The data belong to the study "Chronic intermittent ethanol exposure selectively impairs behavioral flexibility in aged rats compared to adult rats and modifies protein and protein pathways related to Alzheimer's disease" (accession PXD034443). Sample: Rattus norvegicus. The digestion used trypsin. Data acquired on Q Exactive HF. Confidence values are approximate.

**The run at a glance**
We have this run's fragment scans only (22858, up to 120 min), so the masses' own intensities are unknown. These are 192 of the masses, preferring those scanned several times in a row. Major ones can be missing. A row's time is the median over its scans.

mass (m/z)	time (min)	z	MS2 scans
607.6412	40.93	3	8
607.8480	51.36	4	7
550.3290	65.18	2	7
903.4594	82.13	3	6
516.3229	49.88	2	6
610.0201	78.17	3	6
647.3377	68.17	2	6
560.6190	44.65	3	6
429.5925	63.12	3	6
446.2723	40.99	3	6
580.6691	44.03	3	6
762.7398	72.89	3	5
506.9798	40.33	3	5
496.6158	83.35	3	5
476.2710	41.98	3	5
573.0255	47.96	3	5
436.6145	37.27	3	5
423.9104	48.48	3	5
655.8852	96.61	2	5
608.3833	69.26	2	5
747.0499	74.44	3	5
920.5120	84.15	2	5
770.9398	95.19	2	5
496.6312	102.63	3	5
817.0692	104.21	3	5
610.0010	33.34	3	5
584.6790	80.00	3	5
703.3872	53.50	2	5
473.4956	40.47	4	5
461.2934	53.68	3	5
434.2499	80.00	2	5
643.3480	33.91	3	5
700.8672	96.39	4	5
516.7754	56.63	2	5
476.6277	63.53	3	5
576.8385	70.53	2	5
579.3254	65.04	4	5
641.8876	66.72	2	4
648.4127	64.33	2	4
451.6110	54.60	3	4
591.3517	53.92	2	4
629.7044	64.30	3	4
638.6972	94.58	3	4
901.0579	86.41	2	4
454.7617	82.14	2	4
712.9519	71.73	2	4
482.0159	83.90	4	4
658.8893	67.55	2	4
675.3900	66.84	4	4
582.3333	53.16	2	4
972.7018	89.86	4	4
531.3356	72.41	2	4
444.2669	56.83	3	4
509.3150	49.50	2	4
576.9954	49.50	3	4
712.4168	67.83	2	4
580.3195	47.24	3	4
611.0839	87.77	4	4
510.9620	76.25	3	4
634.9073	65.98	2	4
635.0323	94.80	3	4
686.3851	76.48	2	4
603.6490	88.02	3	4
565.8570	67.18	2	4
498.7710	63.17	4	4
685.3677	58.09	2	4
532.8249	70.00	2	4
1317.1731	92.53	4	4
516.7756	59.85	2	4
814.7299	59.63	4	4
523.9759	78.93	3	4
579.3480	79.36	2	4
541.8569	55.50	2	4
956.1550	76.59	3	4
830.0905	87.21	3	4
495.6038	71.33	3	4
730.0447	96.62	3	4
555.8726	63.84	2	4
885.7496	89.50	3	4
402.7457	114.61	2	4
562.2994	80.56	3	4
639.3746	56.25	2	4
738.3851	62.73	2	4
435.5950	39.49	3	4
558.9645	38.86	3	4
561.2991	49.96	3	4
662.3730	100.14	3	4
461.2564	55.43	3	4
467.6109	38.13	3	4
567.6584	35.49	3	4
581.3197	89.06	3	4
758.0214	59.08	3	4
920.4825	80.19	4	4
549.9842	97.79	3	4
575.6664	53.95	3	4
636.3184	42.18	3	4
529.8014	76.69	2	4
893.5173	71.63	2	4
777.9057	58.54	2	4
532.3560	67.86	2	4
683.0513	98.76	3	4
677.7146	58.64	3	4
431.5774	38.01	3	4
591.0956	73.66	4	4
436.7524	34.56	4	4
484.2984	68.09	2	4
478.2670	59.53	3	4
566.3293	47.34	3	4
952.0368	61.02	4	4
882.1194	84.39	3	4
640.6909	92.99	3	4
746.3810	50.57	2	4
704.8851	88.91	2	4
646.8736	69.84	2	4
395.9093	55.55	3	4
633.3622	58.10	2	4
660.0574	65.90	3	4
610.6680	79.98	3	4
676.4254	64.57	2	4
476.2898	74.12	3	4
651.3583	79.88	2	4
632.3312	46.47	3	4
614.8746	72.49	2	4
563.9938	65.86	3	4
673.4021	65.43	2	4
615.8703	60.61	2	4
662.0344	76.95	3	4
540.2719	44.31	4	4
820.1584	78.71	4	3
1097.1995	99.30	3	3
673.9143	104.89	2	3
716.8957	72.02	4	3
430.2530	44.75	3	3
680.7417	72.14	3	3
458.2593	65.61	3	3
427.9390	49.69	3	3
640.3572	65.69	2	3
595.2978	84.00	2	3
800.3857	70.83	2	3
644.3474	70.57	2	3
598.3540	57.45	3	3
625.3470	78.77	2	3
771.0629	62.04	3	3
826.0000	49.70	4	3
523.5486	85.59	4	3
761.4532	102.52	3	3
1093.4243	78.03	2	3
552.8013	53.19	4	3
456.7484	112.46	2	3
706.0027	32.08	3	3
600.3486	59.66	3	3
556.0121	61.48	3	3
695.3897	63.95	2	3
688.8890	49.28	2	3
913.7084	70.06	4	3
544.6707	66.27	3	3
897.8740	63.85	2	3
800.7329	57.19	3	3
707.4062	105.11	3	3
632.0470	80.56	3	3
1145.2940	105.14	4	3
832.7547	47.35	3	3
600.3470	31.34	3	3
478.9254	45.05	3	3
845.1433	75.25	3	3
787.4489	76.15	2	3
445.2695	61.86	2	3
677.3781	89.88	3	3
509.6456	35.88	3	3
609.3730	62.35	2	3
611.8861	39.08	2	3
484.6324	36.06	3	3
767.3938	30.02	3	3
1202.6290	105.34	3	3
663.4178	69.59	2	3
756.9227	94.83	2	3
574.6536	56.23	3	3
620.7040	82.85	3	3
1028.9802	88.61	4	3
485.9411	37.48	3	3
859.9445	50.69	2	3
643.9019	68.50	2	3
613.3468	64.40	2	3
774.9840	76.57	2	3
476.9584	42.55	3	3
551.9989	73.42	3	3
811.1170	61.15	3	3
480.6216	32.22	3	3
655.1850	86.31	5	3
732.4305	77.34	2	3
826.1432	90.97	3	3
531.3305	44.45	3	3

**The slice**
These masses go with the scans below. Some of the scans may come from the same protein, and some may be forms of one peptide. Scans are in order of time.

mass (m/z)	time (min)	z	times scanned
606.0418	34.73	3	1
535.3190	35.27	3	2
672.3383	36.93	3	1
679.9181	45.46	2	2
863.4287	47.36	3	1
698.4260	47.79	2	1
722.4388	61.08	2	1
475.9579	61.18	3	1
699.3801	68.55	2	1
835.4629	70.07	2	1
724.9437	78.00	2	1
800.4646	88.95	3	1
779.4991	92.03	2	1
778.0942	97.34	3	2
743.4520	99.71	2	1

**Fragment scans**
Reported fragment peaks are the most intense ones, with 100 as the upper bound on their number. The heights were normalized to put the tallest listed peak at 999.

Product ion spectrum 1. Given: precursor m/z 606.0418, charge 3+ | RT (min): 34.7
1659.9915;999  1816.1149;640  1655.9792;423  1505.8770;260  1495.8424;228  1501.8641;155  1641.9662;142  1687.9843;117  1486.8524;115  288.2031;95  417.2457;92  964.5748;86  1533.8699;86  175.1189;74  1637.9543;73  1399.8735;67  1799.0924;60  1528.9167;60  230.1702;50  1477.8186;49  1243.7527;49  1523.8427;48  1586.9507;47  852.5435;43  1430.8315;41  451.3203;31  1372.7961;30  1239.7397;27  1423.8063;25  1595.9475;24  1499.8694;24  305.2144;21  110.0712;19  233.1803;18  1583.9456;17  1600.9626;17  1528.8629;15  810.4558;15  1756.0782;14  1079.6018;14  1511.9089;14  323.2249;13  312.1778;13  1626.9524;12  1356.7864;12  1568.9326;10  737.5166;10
Peak labels:
m/z 175.12: y1
m/z 288.20: y2
m/z 417.25: y3
m/z 964.57: y5
m/z 1079.60: y6
m/z 737.52: b1
m/z 852.54: b2
m/z 1399.87: b4
m/z 1528.92: b5
m/z 1816.11: precursor
m/z 305.21: cleaved tag
Suggested sequence: [TMTpro]-K[TMTpro]DK[TMTpro]DELR - 0.90

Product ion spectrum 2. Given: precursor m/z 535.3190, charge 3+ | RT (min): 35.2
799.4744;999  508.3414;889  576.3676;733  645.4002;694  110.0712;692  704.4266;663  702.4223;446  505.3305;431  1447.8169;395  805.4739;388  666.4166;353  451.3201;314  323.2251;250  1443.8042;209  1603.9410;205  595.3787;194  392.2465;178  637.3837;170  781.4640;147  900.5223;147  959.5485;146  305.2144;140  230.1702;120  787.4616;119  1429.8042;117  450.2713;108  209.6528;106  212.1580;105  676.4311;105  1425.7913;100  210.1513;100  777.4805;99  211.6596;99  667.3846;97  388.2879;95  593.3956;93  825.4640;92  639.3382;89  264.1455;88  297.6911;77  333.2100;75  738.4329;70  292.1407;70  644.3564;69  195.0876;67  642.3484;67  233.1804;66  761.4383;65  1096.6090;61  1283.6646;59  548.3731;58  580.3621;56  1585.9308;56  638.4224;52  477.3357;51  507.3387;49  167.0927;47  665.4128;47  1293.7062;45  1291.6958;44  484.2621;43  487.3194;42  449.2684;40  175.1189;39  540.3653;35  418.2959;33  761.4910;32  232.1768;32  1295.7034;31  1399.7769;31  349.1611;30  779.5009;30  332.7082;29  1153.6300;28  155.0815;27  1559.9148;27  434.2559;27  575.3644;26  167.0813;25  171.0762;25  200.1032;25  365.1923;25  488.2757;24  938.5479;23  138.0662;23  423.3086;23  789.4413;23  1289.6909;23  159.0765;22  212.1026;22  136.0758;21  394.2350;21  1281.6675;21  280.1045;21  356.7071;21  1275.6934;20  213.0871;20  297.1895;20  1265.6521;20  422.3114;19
Peak labels:
m/z 451.32: y1
m/z 508.34: y2
m/z 645.40: y3
m/z 702.42: y4
m/z 799.47: y5
m/z 900.52: y6
m/z 392.25: b1
m/z 505.33: b2
m/z 576.37: b3
m/z 704.43: b4
m/z 805.47: b5
m/z 959.55: b7
m/z 1096.61: b8
m/z 1153.63: b9
m/z 487.32: b2-H2O
m/z 787.46: b5-H2O
m/z 477.34: a2
m/z 548.37: a3
m/z 676.43: a4
m/z 777.48: a5
m/z 1603.94: precursor
m/z 155.08: int PG
m/z 167.09: int GH-CO
m/z 195.09: int GH
m/z 200.10: int AQ
m/z 292.14: int PGH
m/z 349.16: int PGHG
m/z 110.07: immonium H
m/z 305.21: cleaved tag
Suggested sequence: [TMTpro]-SLAQTPGHGK[TMTpro] - 0.99

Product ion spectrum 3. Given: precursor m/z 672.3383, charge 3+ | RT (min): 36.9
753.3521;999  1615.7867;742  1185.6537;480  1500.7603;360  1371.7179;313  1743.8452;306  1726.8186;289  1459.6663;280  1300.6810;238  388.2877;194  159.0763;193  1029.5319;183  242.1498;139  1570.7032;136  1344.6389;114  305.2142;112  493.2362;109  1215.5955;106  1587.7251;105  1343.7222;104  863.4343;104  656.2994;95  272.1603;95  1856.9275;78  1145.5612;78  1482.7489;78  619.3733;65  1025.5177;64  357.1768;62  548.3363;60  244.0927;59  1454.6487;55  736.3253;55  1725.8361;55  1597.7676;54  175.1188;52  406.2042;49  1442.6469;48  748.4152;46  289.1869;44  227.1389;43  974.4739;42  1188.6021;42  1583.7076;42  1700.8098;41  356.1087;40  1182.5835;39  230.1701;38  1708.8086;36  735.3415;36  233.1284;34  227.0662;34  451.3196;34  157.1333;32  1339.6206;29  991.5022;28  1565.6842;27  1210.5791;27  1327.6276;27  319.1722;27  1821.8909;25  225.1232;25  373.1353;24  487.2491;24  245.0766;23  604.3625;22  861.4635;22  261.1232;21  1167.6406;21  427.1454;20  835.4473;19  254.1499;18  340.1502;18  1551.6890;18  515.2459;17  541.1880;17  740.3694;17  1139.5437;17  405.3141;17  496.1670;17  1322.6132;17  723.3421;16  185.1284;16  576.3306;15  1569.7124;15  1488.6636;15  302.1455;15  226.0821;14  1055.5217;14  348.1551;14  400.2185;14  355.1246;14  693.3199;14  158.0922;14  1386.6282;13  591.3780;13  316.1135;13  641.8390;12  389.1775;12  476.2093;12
Peak labels:
m/z 175.12: y1
m/z 319.17: y3
m/z 406.20: y4
m/z 493.24: y5
m/z 656.30: y6
m/z 753.35: y7
m/z 1185.65: y8
m/z 1300.68: y9
m/z 1371.72: y10
m/z 1500.76: y11
m/z 1615.79: y12
m/z 1743.85: y13
m/z 1856.93: y14
m/z 159.08: b2
m/z 272.16: b3
m/z 400.22: b4
m/z 515.25: b5
m/z 158.09: y1-NH3
m/z 302.15: y3-NH3
m/z 389.18: y4-NH3
m/z 476.21: y5-NH3
m/z 735.34: y7-H2O
m/z 736.33: y7-NH3
m/z 1167.64: y8-H2O
m/z 641.84: y9-H2O 2+
m/z 1482.75: y11-H2O
m/z 1597.77: y12-H2O
m/z 1725.84: y13-H2O
m/z 1726.82: y13-NH3
m/z 254.15: b3-H2O
m/z 487.25: a5
m/z 157.13: int AL-CO
m/z 185.13: int AL
m/z 227.07: int DE-H2O
m/z 233.13: int PY-CO
m/z 242.15: int LQ
m/z 244.09: int QD
m/z 245.08: int DE
m/z 261.12: int PY
m/z 316.11: int DEA
m/z 348.16: int PYS
m/z 355.12: int QDE-H2O
m/z 357.18: int LQD
m/z 373.14: int QDE
m/z 548.34: int DK[TMTpro]
m/z 619.37: int ADK[TMTpro]
m/z 748.42: int EADK[TMTpro]
m/z 305.21: cleaved tag
Suggested sequence: SALQDEADK[TMTpro]PYSSGSR - 0.99

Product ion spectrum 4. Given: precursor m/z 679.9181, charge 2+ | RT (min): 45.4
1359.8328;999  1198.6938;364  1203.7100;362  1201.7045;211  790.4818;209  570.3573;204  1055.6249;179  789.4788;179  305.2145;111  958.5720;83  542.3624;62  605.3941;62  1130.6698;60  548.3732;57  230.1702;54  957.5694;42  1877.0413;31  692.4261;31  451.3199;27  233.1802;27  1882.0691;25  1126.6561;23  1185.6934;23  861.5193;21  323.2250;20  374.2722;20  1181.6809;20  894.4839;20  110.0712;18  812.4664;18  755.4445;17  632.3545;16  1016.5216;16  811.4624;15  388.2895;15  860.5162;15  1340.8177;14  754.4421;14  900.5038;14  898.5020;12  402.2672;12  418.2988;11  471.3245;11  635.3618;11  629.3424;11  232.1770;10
Peak labels:
m/z 451.32: y1
m/z 548.37: y2
m/z 605.39: y3
m/z 692.43: y4
m/z 789.48: y5
m/z 860.52: y6
m/z 957.57: y7
m/z 402.27: b1
m/z 570.36: b3
m/z 754.44: b5
m/z 811.46: b6
m/z 374.27: a1
m/z 471.32: a2
m/z 542.36: a3
m/z 305.21: cleaved tag
Suggested sequence: [TMTpro]-PPAPSGPK[TMTpro] - 0.99

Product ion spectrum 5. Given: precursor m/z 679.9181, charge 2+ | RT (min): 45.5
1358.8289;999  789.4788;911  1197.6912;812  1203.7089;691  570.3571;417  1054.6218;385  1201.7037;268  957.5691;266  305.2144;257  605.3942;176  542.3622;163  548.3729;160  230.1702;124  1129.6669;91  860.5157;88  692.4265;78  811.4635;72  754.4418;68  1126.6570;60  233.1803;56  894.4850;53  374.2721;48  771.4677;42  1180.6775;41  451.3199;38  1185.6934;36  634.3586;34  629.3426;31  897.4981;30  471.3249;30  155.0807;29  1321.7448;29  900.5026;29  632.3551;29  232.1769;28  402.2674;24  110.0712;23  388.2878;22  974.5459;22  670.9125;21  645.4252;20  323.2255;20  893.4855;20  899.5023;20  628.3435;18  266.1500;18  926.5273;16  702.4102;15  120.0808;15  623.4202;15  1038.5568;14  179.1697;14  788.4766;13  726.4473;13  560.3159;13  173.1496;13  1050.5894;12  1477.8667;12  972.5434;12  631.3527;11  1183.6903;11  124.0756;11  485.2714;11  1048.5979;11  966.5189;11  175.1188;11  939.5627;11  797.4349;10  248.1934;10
Same precursor as scan 4 and at about the same time. Recurring here: scan 4's b6, y1, y2, y3, y4, y5, y6 and y7.
Peak labels:
m/z 451.32: y1
m/z 548.37: y2
m/z 605.39: y3
m/z 692.43: y4
m/z 789.48: y5
m/z 860.52: y6
m/z 957.57: y7
m/z 402.27: b1
m/z 570.36: b3
m/z 754.44: b5
m/z 811.46: b6
m/z 771.47: y5-H2O
m/z 939.56: y7-H2O
m/z 374.27: a1
m/z 471.32: a2
m/z 542.36: a3
m/z 726.45: a5
m/z 670.91: precursor-H2O 2+
m/z 1358.83: precursor
m/z 266.15: int PAP
m/z 305.21: cleaved tag
Suggested sequence: [TMTpro]-PPAPSGPK[TMTpro] - 0.99

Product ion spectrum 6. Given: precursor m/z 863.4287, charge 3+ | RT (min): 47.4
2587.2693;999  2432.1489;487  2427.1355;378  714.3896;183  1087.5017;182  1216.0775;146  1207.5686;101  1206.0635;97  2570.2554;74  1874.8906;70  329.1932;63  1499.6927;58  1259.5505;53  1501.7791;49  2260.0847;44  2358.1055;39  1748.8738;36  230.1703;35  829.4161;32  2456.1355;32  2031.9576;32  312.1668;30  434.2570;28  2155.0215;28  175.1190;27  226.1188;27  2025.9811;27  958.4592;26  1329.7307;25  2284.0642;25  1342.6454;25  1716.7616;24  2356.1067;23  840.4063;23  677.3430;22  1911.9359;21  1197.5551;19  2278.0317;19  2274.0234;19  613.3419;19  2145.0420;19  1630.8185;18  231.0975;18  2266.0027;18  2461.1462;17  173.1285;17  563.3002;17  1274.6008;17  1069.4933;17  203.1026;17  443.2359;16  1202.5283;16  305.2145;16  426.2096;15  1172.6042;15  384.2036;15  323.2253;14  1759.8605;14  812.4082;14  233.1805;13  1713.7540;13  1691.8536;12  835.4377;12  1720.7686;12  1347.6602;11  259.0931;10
Peak labels:
m/z 175.12: y1
m/z 329.19: y3
m/z 443.24: y4
m/z 613.34: y6
m/z 714.39: y7
m/z 829.42: y8
m/z 958.46: y9
m/z 1087.50: y10
m/z 2025.98: y16
m/z 2155.02: y17
m/z 434.26: b1
m/z 563.30: b2
m/z 1501.78: b8
m/z 1630.82: b9
m/z 1759.86: b10
m/z 1874.89: b11
m/z 2260.08: b15
m/z 312.17: y3-NH3
m/z 426.21: y4-NH3
m/z 1069.49: y10-H2O
m/z 305.21: cleaved tag
Suggested sequence: [TMTpro]-EEDYGK[TMTpro]GNEEDTGLNPGR - 0.99

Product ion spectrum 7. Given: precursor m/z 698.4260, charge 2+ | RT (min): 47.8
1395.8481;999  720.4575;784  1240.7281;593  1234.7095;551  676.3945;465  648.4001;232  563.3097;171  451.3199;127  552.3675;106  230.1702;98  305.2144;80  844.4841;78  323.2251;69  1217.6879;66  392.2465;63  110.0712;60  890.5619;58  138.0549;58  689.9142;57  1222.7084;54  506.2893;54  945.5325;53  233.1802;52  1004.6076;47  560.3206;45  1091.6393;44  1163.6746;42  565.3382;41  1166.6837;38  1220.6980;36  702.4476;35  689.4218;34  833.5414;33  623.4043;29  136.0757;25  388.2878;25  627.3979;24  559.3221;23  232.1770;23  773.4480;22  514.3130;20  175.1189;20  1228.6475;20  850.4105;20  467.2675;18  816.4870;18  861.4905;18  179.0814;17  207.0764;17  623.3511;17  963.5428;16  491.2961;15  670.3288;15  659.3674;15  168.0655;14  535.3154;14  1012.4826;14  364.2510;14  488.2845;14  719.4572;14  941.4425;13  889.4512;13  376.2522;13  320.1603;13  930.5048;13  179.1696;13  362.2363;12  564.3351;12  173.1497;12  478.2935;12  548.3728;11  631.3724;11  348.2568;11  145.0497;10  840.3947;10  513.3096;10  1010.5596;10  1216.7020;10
Peak labels:
m/z 451.32: y1
m/z 552.37: y2
m/z 623.40: y3
m/z 720.46: y4
m/z 833.54: y5
m/z 890.56: y6
m/z 1004.61: y7
m/z 392.25: b1
m/z 506.29: b2
m/z 563.31: b3
m/z 676.39: b4
m/z 773.45: b5
m/z 844.48: b6
m/z 945.53: b7
m/z 702.45: y4-H2O
m/z 659.37: b4-NH3
m/z 364.25: a1
m/z 478.29: a2
m/z 535.32: a3
m/z 648.40: a4
m/z 816.49: a6
m/z 689.42: precursor-H2O 2+
m/z 689.91: precursor-NH3 2+
m/z 1395.85: precursor
m/z 305.21: cleaved tag
Suggested sequence: [TMTpro]-SNGLPATK[TMTpro] - 0.99

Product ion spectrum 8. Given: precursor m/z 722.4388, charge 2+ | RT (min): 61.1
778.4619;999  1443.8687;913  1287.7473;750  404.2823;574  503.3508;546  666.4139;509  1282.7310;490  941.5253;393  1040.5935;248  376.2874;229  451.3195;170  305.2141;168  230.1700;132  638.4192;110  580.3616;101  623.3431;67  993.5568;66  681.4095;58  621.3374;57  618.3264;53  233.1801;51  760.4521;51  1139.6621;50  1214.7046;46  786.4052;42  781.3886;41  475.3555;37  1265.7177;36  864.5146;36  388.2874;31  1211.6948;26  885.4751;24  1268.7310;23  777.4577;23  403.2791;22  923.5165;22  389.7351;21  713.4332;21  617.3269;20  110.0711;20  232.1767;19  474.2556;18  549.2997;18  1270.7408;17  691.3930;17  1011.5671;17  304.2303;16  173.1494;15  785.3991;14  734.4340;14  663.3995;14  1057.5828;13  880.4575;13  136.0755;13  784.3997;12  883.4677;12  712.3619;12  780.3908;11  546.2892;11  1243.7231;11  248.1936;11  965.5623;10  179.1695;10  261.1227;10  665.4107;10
Peak labels:
m/z 451.32: y1
m/z 580.36: y2
m/z 681.41: y3
m/z 778.46: y4
m/z 389.74: y4 2+
m/z 941.53: y5
m/z 1040.59: y6
m/z 404.28: b1
m/z 503.35: b2
m/z 666.41: b3
m/z 864.51: b5
m/z 993.56: b6
m/z 663.40: y3-H2O
m/z 760.45: y4-H2O
m/z 923.52: y5-H2O
m/z 376.29: a1
m/z 475.36: a2
m/z 638.42: a3
m/z 965.56: a6
m/z 713.43: precursor-H2O 2+
m/z 1443.87: precursor
m/z 261.12: int YP
m/z 136.08: immonium Y
m/z 305.21: cleaved tag
Suggested sequence: [TMTpro]-VVYPTEK[TMTpro] - 0.99

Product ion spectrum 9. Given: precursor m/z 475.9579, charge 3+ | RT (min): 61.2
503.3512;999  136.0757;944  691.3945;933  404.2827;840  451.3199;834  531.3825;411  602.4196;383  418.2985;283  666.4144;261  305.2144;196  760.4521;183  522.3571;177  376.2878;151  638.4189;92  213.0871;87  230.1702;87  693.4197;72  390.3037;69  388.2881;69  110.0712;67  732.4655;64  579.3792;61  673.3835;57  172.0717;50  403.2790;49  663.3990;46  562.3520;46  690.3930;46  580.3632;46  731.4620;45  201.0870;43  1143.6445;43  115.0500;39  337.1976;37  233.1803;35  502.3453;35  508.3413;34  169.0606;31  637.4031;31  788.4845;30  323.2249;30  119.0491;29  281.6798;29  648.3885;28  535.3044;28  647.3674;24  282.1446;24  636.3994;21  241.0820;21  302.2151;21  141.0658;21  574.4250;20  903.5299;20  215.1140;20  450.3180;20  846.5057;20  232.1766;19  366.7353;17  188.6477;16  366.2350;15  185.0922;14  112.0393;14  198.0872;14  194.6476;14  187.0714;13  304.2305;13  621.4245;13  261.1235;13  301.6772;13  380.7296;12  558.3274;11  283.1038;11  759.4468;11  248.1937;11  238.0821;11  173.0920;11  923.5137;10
Compared with scan 8, the neutral mass is about 18.01 Da lighter. The peaks in common include scan 8's b1, b2, b3, y1 and y2. Shifted by that mass, divided by the ion's charge: scan 8's b5 to 846.51, y3 to 663.40, y4 to 760.45, y4 2+ to 380.73, y5 to 923.51.
Peak labels:
m/z 451.32: y1
m/z 580.36: y2
m/z 663.40: y3
m/z 760.45: y4
m/z 380.73: y4 2+
m/z 923.51: y5
m/z 404.28: b1
m/z 503.35: b2
m/z 666.41: b3
m/z 846.51: b5
m/z 562.35: y2-H2O
m/z 281.68: y2-H2O 2+
m/z 376.29: a1
m/z 638.42: a3
m/z 185.09: int T[Dehydrated]E-CO
m/z 213.09: int T[Dehydrated]E
m/z 261.12: int YP
m/z 136.08: immonium Y
m/z 305.21: cleaved tag
Suggested sequence: [TMTpro]-VVYPT[Dehydrated]EK[TMTpro] - 0.85

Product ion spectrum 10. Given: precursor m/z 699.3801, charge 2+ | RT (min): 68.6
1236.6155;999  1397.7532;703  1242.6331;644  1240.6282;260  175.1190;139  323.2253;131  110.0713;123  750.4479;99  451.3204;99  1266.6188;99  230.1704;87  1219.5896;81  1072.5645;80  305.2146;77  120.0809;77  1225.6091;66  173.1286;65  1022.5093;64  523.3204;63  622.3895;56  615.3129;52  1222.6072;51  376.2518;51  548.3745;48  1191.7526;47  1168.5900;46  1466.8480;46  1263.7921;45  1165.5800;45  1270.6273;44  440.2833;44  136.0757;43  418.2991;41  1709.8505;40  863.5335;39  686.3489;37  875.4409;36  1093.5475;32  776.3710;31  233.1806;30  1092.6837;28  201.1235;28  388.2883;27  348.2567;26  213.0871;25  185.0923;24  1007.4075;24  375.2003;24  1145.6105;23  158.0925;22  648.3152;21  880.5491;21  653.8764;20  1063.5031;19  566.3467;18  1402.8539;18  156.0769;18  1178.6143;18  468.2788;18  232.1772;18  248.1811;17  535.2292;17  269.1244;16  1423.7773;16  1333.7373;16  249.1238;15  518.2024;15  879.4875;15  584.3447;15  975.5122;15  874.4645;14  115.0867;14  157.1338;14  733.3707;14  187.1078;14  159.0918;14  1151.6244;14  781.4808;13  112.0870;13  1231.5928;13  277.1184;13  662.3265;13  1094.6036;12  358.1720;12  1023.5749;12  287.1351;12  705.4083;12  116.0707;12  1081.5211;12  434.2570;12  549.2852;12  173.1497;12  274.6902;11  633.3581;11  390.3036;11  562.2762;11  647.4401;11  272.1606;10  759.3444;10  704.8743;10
Peak labels:
m/z 175.12: y1
m/z 375.20: y3
m/z 535.23: y4
m/z 648.32: y5
m/z 776.37: y6
m/z 875.44: y7
m/z 1022.51: y8
m/z 376.25: b1
m/z 523.32: b2
m/z 622.39: b3
m/z 750.45: b4
m/z 863.53: b5
m/z 1094.60: b7
m/z 158.09: y1-NH3
m/z 287.14: y2-NH3
m/z 358.17: y3-NH3
m/z 518.20: y4-NH3
m/z 759.34: y6-NH3
m/z 348.26: a1
m/z 1397.75: precursor
m/z 112.09: immonium R-NH3
m/z 120.08: immonium F
m/z 305.21: cleaved tag
Suggested sequence: [TMTpro]-AFVQLC[Carbamidomethyl]AER - 0.90

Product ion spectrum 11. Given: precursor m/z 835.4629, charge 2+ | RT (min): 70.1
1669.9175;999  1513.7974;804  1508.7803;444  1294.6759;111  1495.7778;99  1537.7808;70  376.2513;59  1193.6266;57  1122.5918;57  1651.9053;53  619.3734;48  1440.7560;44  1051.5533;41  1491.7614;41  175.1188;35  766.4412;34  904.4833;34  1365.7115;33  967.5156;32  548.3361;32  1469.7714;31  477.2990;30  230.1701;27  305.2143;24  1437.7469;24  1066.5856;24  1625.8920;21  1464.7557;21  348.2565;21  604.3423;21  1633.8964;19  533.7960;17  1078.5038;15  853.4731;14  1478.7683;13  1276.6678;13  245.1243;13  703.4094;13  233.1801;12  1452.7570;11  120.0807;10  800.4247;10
Peak labels:
m/z 175.12: y1
m/z 604.34: y6
m/z 703.41: y7
m/z 904.48: y9
m/z 1051.55: y10
m/z 1122.59: y11
m/z 1193.63: y12
m/z 1294.68: y13
m/z 376.25: b1
m/z 477.30: b2
m/z 548.34: b3
m/z 619.37: b4
m/z 766.44: b5
m/z 853.47: b6
m/z 967.52: b7
m/z 1066.59: b8
m/z 245.12: y2-NH3
m/z 800.42: y8-NH3
m/z 1276.67: y13-H2O
m/z 1478.77: b13-NH3
m/z 348.26: a1
m/z 1669.92: precursor
m/z 120.08: immonium F
m/z 305.21: cleaved tag
Suggested sequence: [TMTpro]-ATAAFSNVGTAISR - 0.99

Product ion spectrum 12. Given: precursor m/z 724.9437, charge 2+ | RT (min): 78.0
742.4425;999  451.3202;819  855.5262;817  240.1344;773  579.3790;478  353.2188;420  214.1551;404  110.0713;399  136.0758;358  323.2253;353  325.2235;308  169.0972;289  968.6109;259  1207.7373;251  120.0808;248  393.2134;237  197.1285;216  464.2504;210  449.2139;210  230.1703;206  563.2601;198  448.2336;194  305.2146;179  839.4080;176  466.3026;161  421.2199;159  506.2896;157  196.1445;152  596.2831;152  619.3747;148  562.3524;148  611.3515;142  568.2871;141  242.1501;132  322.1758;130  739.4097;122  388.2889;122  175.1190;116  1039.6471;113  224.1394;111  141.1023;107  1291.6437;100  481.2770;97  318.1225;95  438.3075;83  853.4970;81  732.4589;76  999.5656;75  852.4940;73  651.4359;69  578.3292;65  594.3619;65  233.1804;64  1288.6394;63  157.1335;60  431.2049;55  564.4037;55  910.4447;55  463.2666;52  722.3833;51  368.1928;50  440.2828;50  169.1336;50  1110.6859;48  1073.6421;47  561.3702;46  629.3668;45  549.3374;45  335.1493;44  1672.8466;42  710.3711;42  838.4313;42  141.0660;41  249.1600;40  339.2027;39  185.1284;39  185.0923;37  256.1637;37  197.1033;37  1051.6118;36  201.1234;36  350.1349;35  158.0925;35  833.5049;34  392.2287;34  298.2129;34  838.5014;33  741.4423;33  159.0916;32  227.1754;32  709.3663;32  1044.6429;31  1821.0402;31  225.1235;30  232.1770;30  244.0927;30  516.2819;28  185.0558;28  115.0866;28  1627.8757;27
Peak labels:
m/z 451.32: y1
m/z 579.38: y2
m/z 742.44: y3
m/z 855.53: y4
m/z 968.61: y5
m/z 1039.65: y6
m/z 1110.69: y7
m/z 1207.74: y8
m/z 242.15: b2
m/z 339.20: b3
m/z 481.28: b5
m/z 594.36: b6
m/z 561.37: y2-H2O
m/z 562.35: y2-NH3
m/z 838.50: y4-NH3
m/z 224.14: b2-H2O
m/z 225.12: b2-NH3
m/z 322.18: b3-NH3
m/z 392.23: b4-H2O
m/z 393.21: b4-NH3
m/z 463.27: b5-H2O
m/z 464.25: b5-NH3
m/z 852.49: b8-H2O
m/z 214.16: a2
m/z 141.10: int PA-CO
m/z 157.13: int AI-CO
m/z 169.10: int PA
m/z 185.13: int AI
m/z 227.18: int IL
m/z 240.13: int PAA
m/z 256.16: int AAI
m/z 298.21: int AIL
m/z 353.22: int LPAA
m/z 466.30: int PAAIL
m/z 629.37: int PAAILY
m/z 136.08: immonium Y
m/z 305.21: cleaved tag
Suggested sequence: QLPAAILYQK[TMTpro] - 0.99

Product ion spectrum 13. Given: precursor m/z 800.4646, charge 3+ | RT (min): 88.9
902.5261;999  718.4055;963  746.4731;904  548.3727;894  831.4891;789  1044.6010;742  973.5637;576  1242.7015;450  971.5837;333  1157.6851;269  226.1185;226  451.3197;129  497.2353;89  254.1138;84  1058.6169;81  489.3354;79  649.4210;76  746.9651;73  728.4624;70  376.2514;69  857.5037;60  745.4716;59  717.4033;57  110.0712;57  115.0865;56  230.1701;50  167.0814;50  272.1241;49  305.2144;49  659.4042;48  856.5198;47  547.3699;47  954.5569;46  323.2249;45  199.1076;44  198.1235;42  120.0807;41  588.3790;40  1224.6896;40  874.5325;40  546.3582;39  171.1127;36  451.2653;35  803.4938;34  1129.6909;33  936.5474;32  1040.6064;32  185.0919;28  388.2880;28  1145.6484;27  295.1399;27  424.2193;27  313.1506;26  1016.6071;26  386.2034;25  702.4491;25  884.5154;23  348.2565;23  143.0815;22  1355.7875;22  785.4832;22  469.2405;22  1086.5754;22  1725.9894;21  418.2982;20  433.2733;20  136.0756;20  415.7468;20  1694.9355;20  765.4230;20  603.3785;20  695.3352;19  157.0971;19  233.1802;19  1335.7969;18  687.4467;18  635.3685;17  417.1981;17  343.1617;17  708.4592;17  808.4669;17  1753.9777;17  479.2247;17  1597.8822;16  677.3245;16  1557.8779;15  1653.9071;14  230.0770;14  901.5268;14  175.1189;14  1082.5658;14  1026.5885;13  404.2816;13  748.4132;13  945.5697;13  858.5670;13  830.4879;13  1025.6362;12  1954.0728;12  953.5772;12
Peak labels:
m/z 451.32: y1
m/z 548.37: y2
m/z 649.42: y3
m/z 746.47: y4
m/z 874.53: y5
m/z 971.58: y6
m/z 1058.62: y7
m/z 1145.65: y8
m/z 1242.70: y9
m/z 1355.79: y10
m/z 376.25: b1
m/z 489.34: b2
m/z 546.36: b3
m/z 603.38: b4
m/z 718.41: b5
m/z 831.49: b6
m/z 902.53: b7
m/z 973.56: b8
m/z 1044.60: b9
m/z 1157.69: b10
m/z 1653.91: b15
m/z 728.46: y4-H2O
m/z 856.52: y5-H2O
m/z 857.50: y5-NH3
m/z 953.58: y6-H2O
m/z 954.56: y6-NH3
m/z 1040.61: y7-H2O
m/z 1224.69: y9-H2O
m/z 884.52: b7-H2O
m/z 1026.59: b9-H2O
m/z 348.26: a1
m/z 803.49: a6
m/z 945.57: a8
m/z 1016.61: a9
m/z 1129.69: a10
m/z 115.09: int AA-CO
m/z 143.08: int AA
m/z 157.10: int PS-CO
m/z 167.08: int PS-H2O
m/z 171.11: int LG
m/z 185.09: int PS
m/z 198.12: int PQ-CO
m/z 199.11: int PT
m/z 226.12: int PQ
m/z 230.08: int GGD
m/z 254.11: int PSS-H2O
m/z 272.12: int PSS
m/z 295.14: int SPQ-H2O
m/z 313.15: int SPQ
m/z 343.16: int LGGD
m/z 424.22: int PQPT
m/z 497.24: int PSSPQ
m/z 305.21: cleaved tag
Suggested sequence: [TMTpro]-ALGGDLAAAIPSSPQPTPK[TMTpro] - 0.99

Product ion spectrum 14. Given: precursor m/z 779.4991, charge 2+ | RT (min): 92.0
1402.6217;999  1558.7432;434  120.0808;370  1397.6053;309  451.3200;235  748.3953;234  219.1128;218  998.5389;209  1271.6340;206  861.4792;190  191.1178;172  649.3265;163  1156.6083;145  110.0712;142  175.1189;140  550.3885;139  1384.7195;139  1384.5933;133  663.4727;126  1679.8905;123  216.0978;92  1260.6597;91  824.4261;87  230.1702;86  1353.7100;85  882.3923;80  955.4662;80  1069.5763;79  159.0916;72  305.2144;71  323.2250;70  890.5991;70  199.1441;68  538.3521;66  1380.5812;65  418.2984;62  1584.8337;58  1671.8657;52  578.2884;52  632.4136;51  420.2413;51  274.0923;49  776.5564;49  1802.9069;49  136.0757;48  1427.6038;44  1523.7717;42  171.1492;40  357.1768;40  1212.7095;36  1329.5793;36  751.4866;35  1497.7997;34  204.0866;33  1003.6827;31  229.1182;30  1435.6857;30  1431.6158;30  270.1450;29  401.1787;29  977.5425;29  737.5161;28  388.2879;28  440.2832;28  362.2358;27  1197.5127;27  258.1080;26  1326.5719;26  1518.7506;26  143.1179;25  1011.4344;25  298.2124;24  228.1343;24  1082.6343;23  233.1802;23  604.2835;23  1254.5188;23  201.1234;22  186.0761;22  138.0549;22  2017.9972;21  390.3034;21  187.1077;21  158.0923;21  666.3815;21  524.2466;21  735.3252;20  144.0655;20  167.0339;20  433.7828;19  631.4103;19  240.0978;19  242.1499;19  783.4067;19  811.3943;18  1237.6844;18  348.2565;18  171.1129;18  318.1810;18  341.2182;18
Peak labels:
m/z 451.32: y1
m/z 550.39: y2
m/z 663.47: y3
m/z 776.56: y4
m/z 890.60: y5
m/z 1003.68: y6
m/z 199.14: b2
m/z 298.21: b3
m/z 171.15: a2
m/z 305.21: cleaved tag
Suggested sequence: VVVEQLNLLVK[TMTpro] - 0.90

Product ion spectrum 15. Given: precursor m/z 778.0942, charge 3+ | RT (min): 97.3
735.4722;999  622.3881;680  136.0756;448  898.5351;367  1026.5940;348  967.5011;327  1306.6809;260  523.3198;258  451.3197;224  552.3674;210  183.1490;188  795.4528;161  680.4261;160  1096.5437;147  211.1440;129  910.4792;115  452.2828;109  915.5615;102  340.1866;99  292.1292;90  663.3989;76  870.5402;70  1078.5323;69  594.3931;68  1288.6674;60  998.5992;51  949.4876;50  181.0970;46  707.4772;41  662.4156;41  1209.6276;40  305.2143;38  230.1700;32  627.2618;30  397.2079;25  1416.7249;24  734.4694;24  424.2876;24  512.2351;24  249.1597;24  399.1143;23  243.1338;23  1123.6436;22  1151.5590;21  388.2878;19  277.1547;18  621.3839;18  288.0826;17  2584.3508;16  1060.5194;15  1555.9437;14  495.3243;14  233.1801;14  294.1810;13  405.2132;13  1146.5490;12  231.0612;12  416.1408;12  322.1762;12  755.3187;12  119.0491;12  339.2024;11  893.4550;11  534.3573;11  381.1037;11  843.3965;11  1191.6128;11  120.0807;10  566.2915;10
Peak labels:
m/z 451.32: y1
m/z 552.37: y2
m/z 680.43: y3
m/z 795.45: y4
m/z 910.48: y5
m/z 967.50: y6
m/z 1096.54: y7
m/z 1209.63: y8
m/z 1306.68: y9
m/z 452.28: b1
m/z 523.32: b2
m/z 622.39: b3
m/z 735.47: b4
m/z 898.54: b5
m/z 1026.59: b6
m/z 1123.64: b7
m/z 534.36: y2-H2O
m/z 662.42: y3-H2O
m/z 663.40: y3-NH3
m/z 893.46: y5-NH3
m/z 949.49: y6-H2O
m/z 1078.53: y7-H2O
m/z 1191.61: y8-H2O
m/z 1288.67: y9-H2O
m/z 1416.72: y10-H2O
m/z 424.29: a1
m/z 495.32: a2
m/z 594.39: a3
m/z 707.48: a4
m/z 870.54: a5
m/z 998.60: a6
m/z 183.15: int PL-CO
m/z 211.14: int PL
m/z 231.06: int N[Deamidated]D
m/z 243.13: int LE
m/z 249.16: int LY-CO
m/z 277.15: int LY
m/z 288.08: int GN[Deamidated]D
m/z 292.13: int YQ
m/z 322.18: int PLE-H2O
m/z 339.20: int QPL
m/z 340.19: int PLE
m/z 397.21: int PLEG
m/z 405.21: int LYQ
m/z 416.14: int GN[Deamidated]DQ
m/z 512.24: int PLEGN[Deamidated]
m/z 627.26: int PLEGN[Deamidated]D
m/z 120.08: immonium F
m/z 136.08: immonium Y
m/z 305.21: cleaved tag
Suggested sequence: [TMTpro]-FAVLYQPLEGN[Deamidated]DQTK[TMTpro] - 0.99

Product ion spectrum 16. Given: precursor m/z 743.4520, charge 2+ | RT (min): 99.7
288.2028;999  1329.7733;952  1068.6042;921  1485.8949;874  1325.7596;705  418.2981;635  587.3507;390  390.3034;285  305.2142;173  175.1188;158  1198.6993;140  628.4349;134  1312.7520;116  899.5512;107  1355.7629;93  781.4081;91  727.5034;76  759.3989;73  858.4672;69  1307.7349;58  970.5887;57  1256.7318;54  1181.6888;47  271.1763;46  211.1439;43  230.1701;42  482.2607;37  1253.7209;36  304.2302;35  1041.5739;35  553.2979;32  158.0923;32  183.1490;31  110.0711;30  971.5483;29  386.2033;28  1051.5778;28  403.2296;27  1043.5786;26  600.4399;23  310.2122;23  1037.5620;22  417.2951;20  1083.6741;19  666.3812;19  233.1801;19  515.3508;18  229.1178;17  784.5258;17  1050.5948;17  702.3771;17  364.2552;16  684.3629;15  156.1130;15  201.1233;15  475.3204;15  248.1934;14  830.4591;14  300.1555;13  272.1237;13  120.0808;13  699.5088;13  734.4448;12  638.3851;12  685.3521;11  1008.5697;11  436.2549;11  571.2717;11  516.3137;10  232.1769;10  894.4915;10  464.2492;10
Peak labels:
m/z 175.12: y1
m/z 288.20: y2
m/z 403.23: y3
m/z 516.31: y4
m/z 587.35: y5
m/z 702.38: y6
m/z 759.40: y7
m/z 858.47: y8
m/z 971.55: y9
m/z 1068.60: y10
m/z 418.30: b1
m/z 515.35: b2
m/z 628.43: b3
m/z 727.50: b4
m/z 784.53: b5
m/z 899.55: b6
m/z 970.59: b7
m/z 1083.67: b8
m/z 1198.70: b9
m/z 158.09: y1-NH3
m/z 271.18: y2-NH3
m/z 386.20: y3-NH3
m/z 684.36: y6-H2O
m/z 685.35: y6-NH3
m/z 1050.59: y10-H2O
m/z 1051.58: y10-NH3
m/z 390.30: a1
m/z 600.44: a3
m/z 699.51: a4
m/z 734.44: precursor-H2O 2+
m/z 1485.89: precursor
m/z 183.15: int PL-CO
m/z 201.12: int ID-CO
m/z 211.14: int PL
m/z 229.12: int ID
m/z 272.12: int VGD
m/z 300.16: int DAI
m/z 310.21: int PLV
m/z 482.26: int PLVGD
m/z 553.30: int PLVGDA
m/z 305.21: cleaved tag
Suggested sequence: [TMTpro]-LPLVGDAIDLR - 0.99

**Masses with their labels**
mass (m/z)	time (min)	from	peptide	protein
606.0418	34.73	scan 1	[TMTpro]-K[TMTpro]DK[TMTpro]DELR	Pclo
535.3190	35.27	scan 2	[TMTpro]-SLAQTPGHGK[TMTpro]	Pclo
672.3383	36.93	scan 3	SALQDEADK[TMTpro]PYSSGSR	Pclo
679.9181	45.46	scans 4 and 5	[TMTpro]-PPAPSGPK[TMTpro]	Pclo
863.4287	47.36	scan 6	[TMTpro]-EEDYGK[TMTpro]GNEEDTGLNPGR	Ptprz1 (or a close relative)
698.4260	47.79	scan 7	[TMTpro]-SNGLPATK[TMTpro]	Pclo
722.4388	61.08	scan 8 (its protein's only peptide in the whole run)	[TMTpro]-VVYPTEK[TMTpro]	Nebl (rests on one peptide)
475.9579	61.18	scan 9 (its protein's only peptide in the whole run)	[TMTpro]-VVYPT[Dehydrated]EK[TMTpro]	Nebl (rests on one peptide)
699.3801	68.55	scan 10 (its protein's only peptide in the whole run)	[TMTpro]-AFVQLC[Carbamidomethyl]AER	Nadsyn1 (rests on one peptide)
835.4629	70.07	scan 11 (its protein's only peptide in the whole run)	[TMTpro]-ATAAFSNVGTAISR	Tpd52l1 (rests on one peptide)
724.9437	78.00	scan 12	QLPAAILYQK[TMTpro]	Pclo
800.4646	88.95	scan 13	[TMTpro]-ALGGDLAAAIPSSPQPTPK[TMTpro]	Pclo
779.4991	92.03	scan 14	VVVEQLNLLVK[TMTpro]	Mpi
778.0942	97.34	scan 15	[TMTpro]-FAVLYQPLEGN[Deamidated]DQTK[TMTpro]	Ptprz1
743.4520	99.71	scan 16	[TMTpro]-LPLVGDAIDLR	a variant or close relative of Pclo

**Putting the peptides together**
- Scans 1, 2, 3, 4, 5, 7, 12, 13 and 16: 8 peptides of Protein piccolo (Pclo, Q9JKS6) or of its close relatives.
- Scans 6 and 15: 2 peptides of Receptor-type tyrosine-protein phosphatase zeta (Ptprz1, Q62656). These scans cover residues 346-360 and 430-447 of its 2316 residues. 1 of the peptides could also come from a close relative.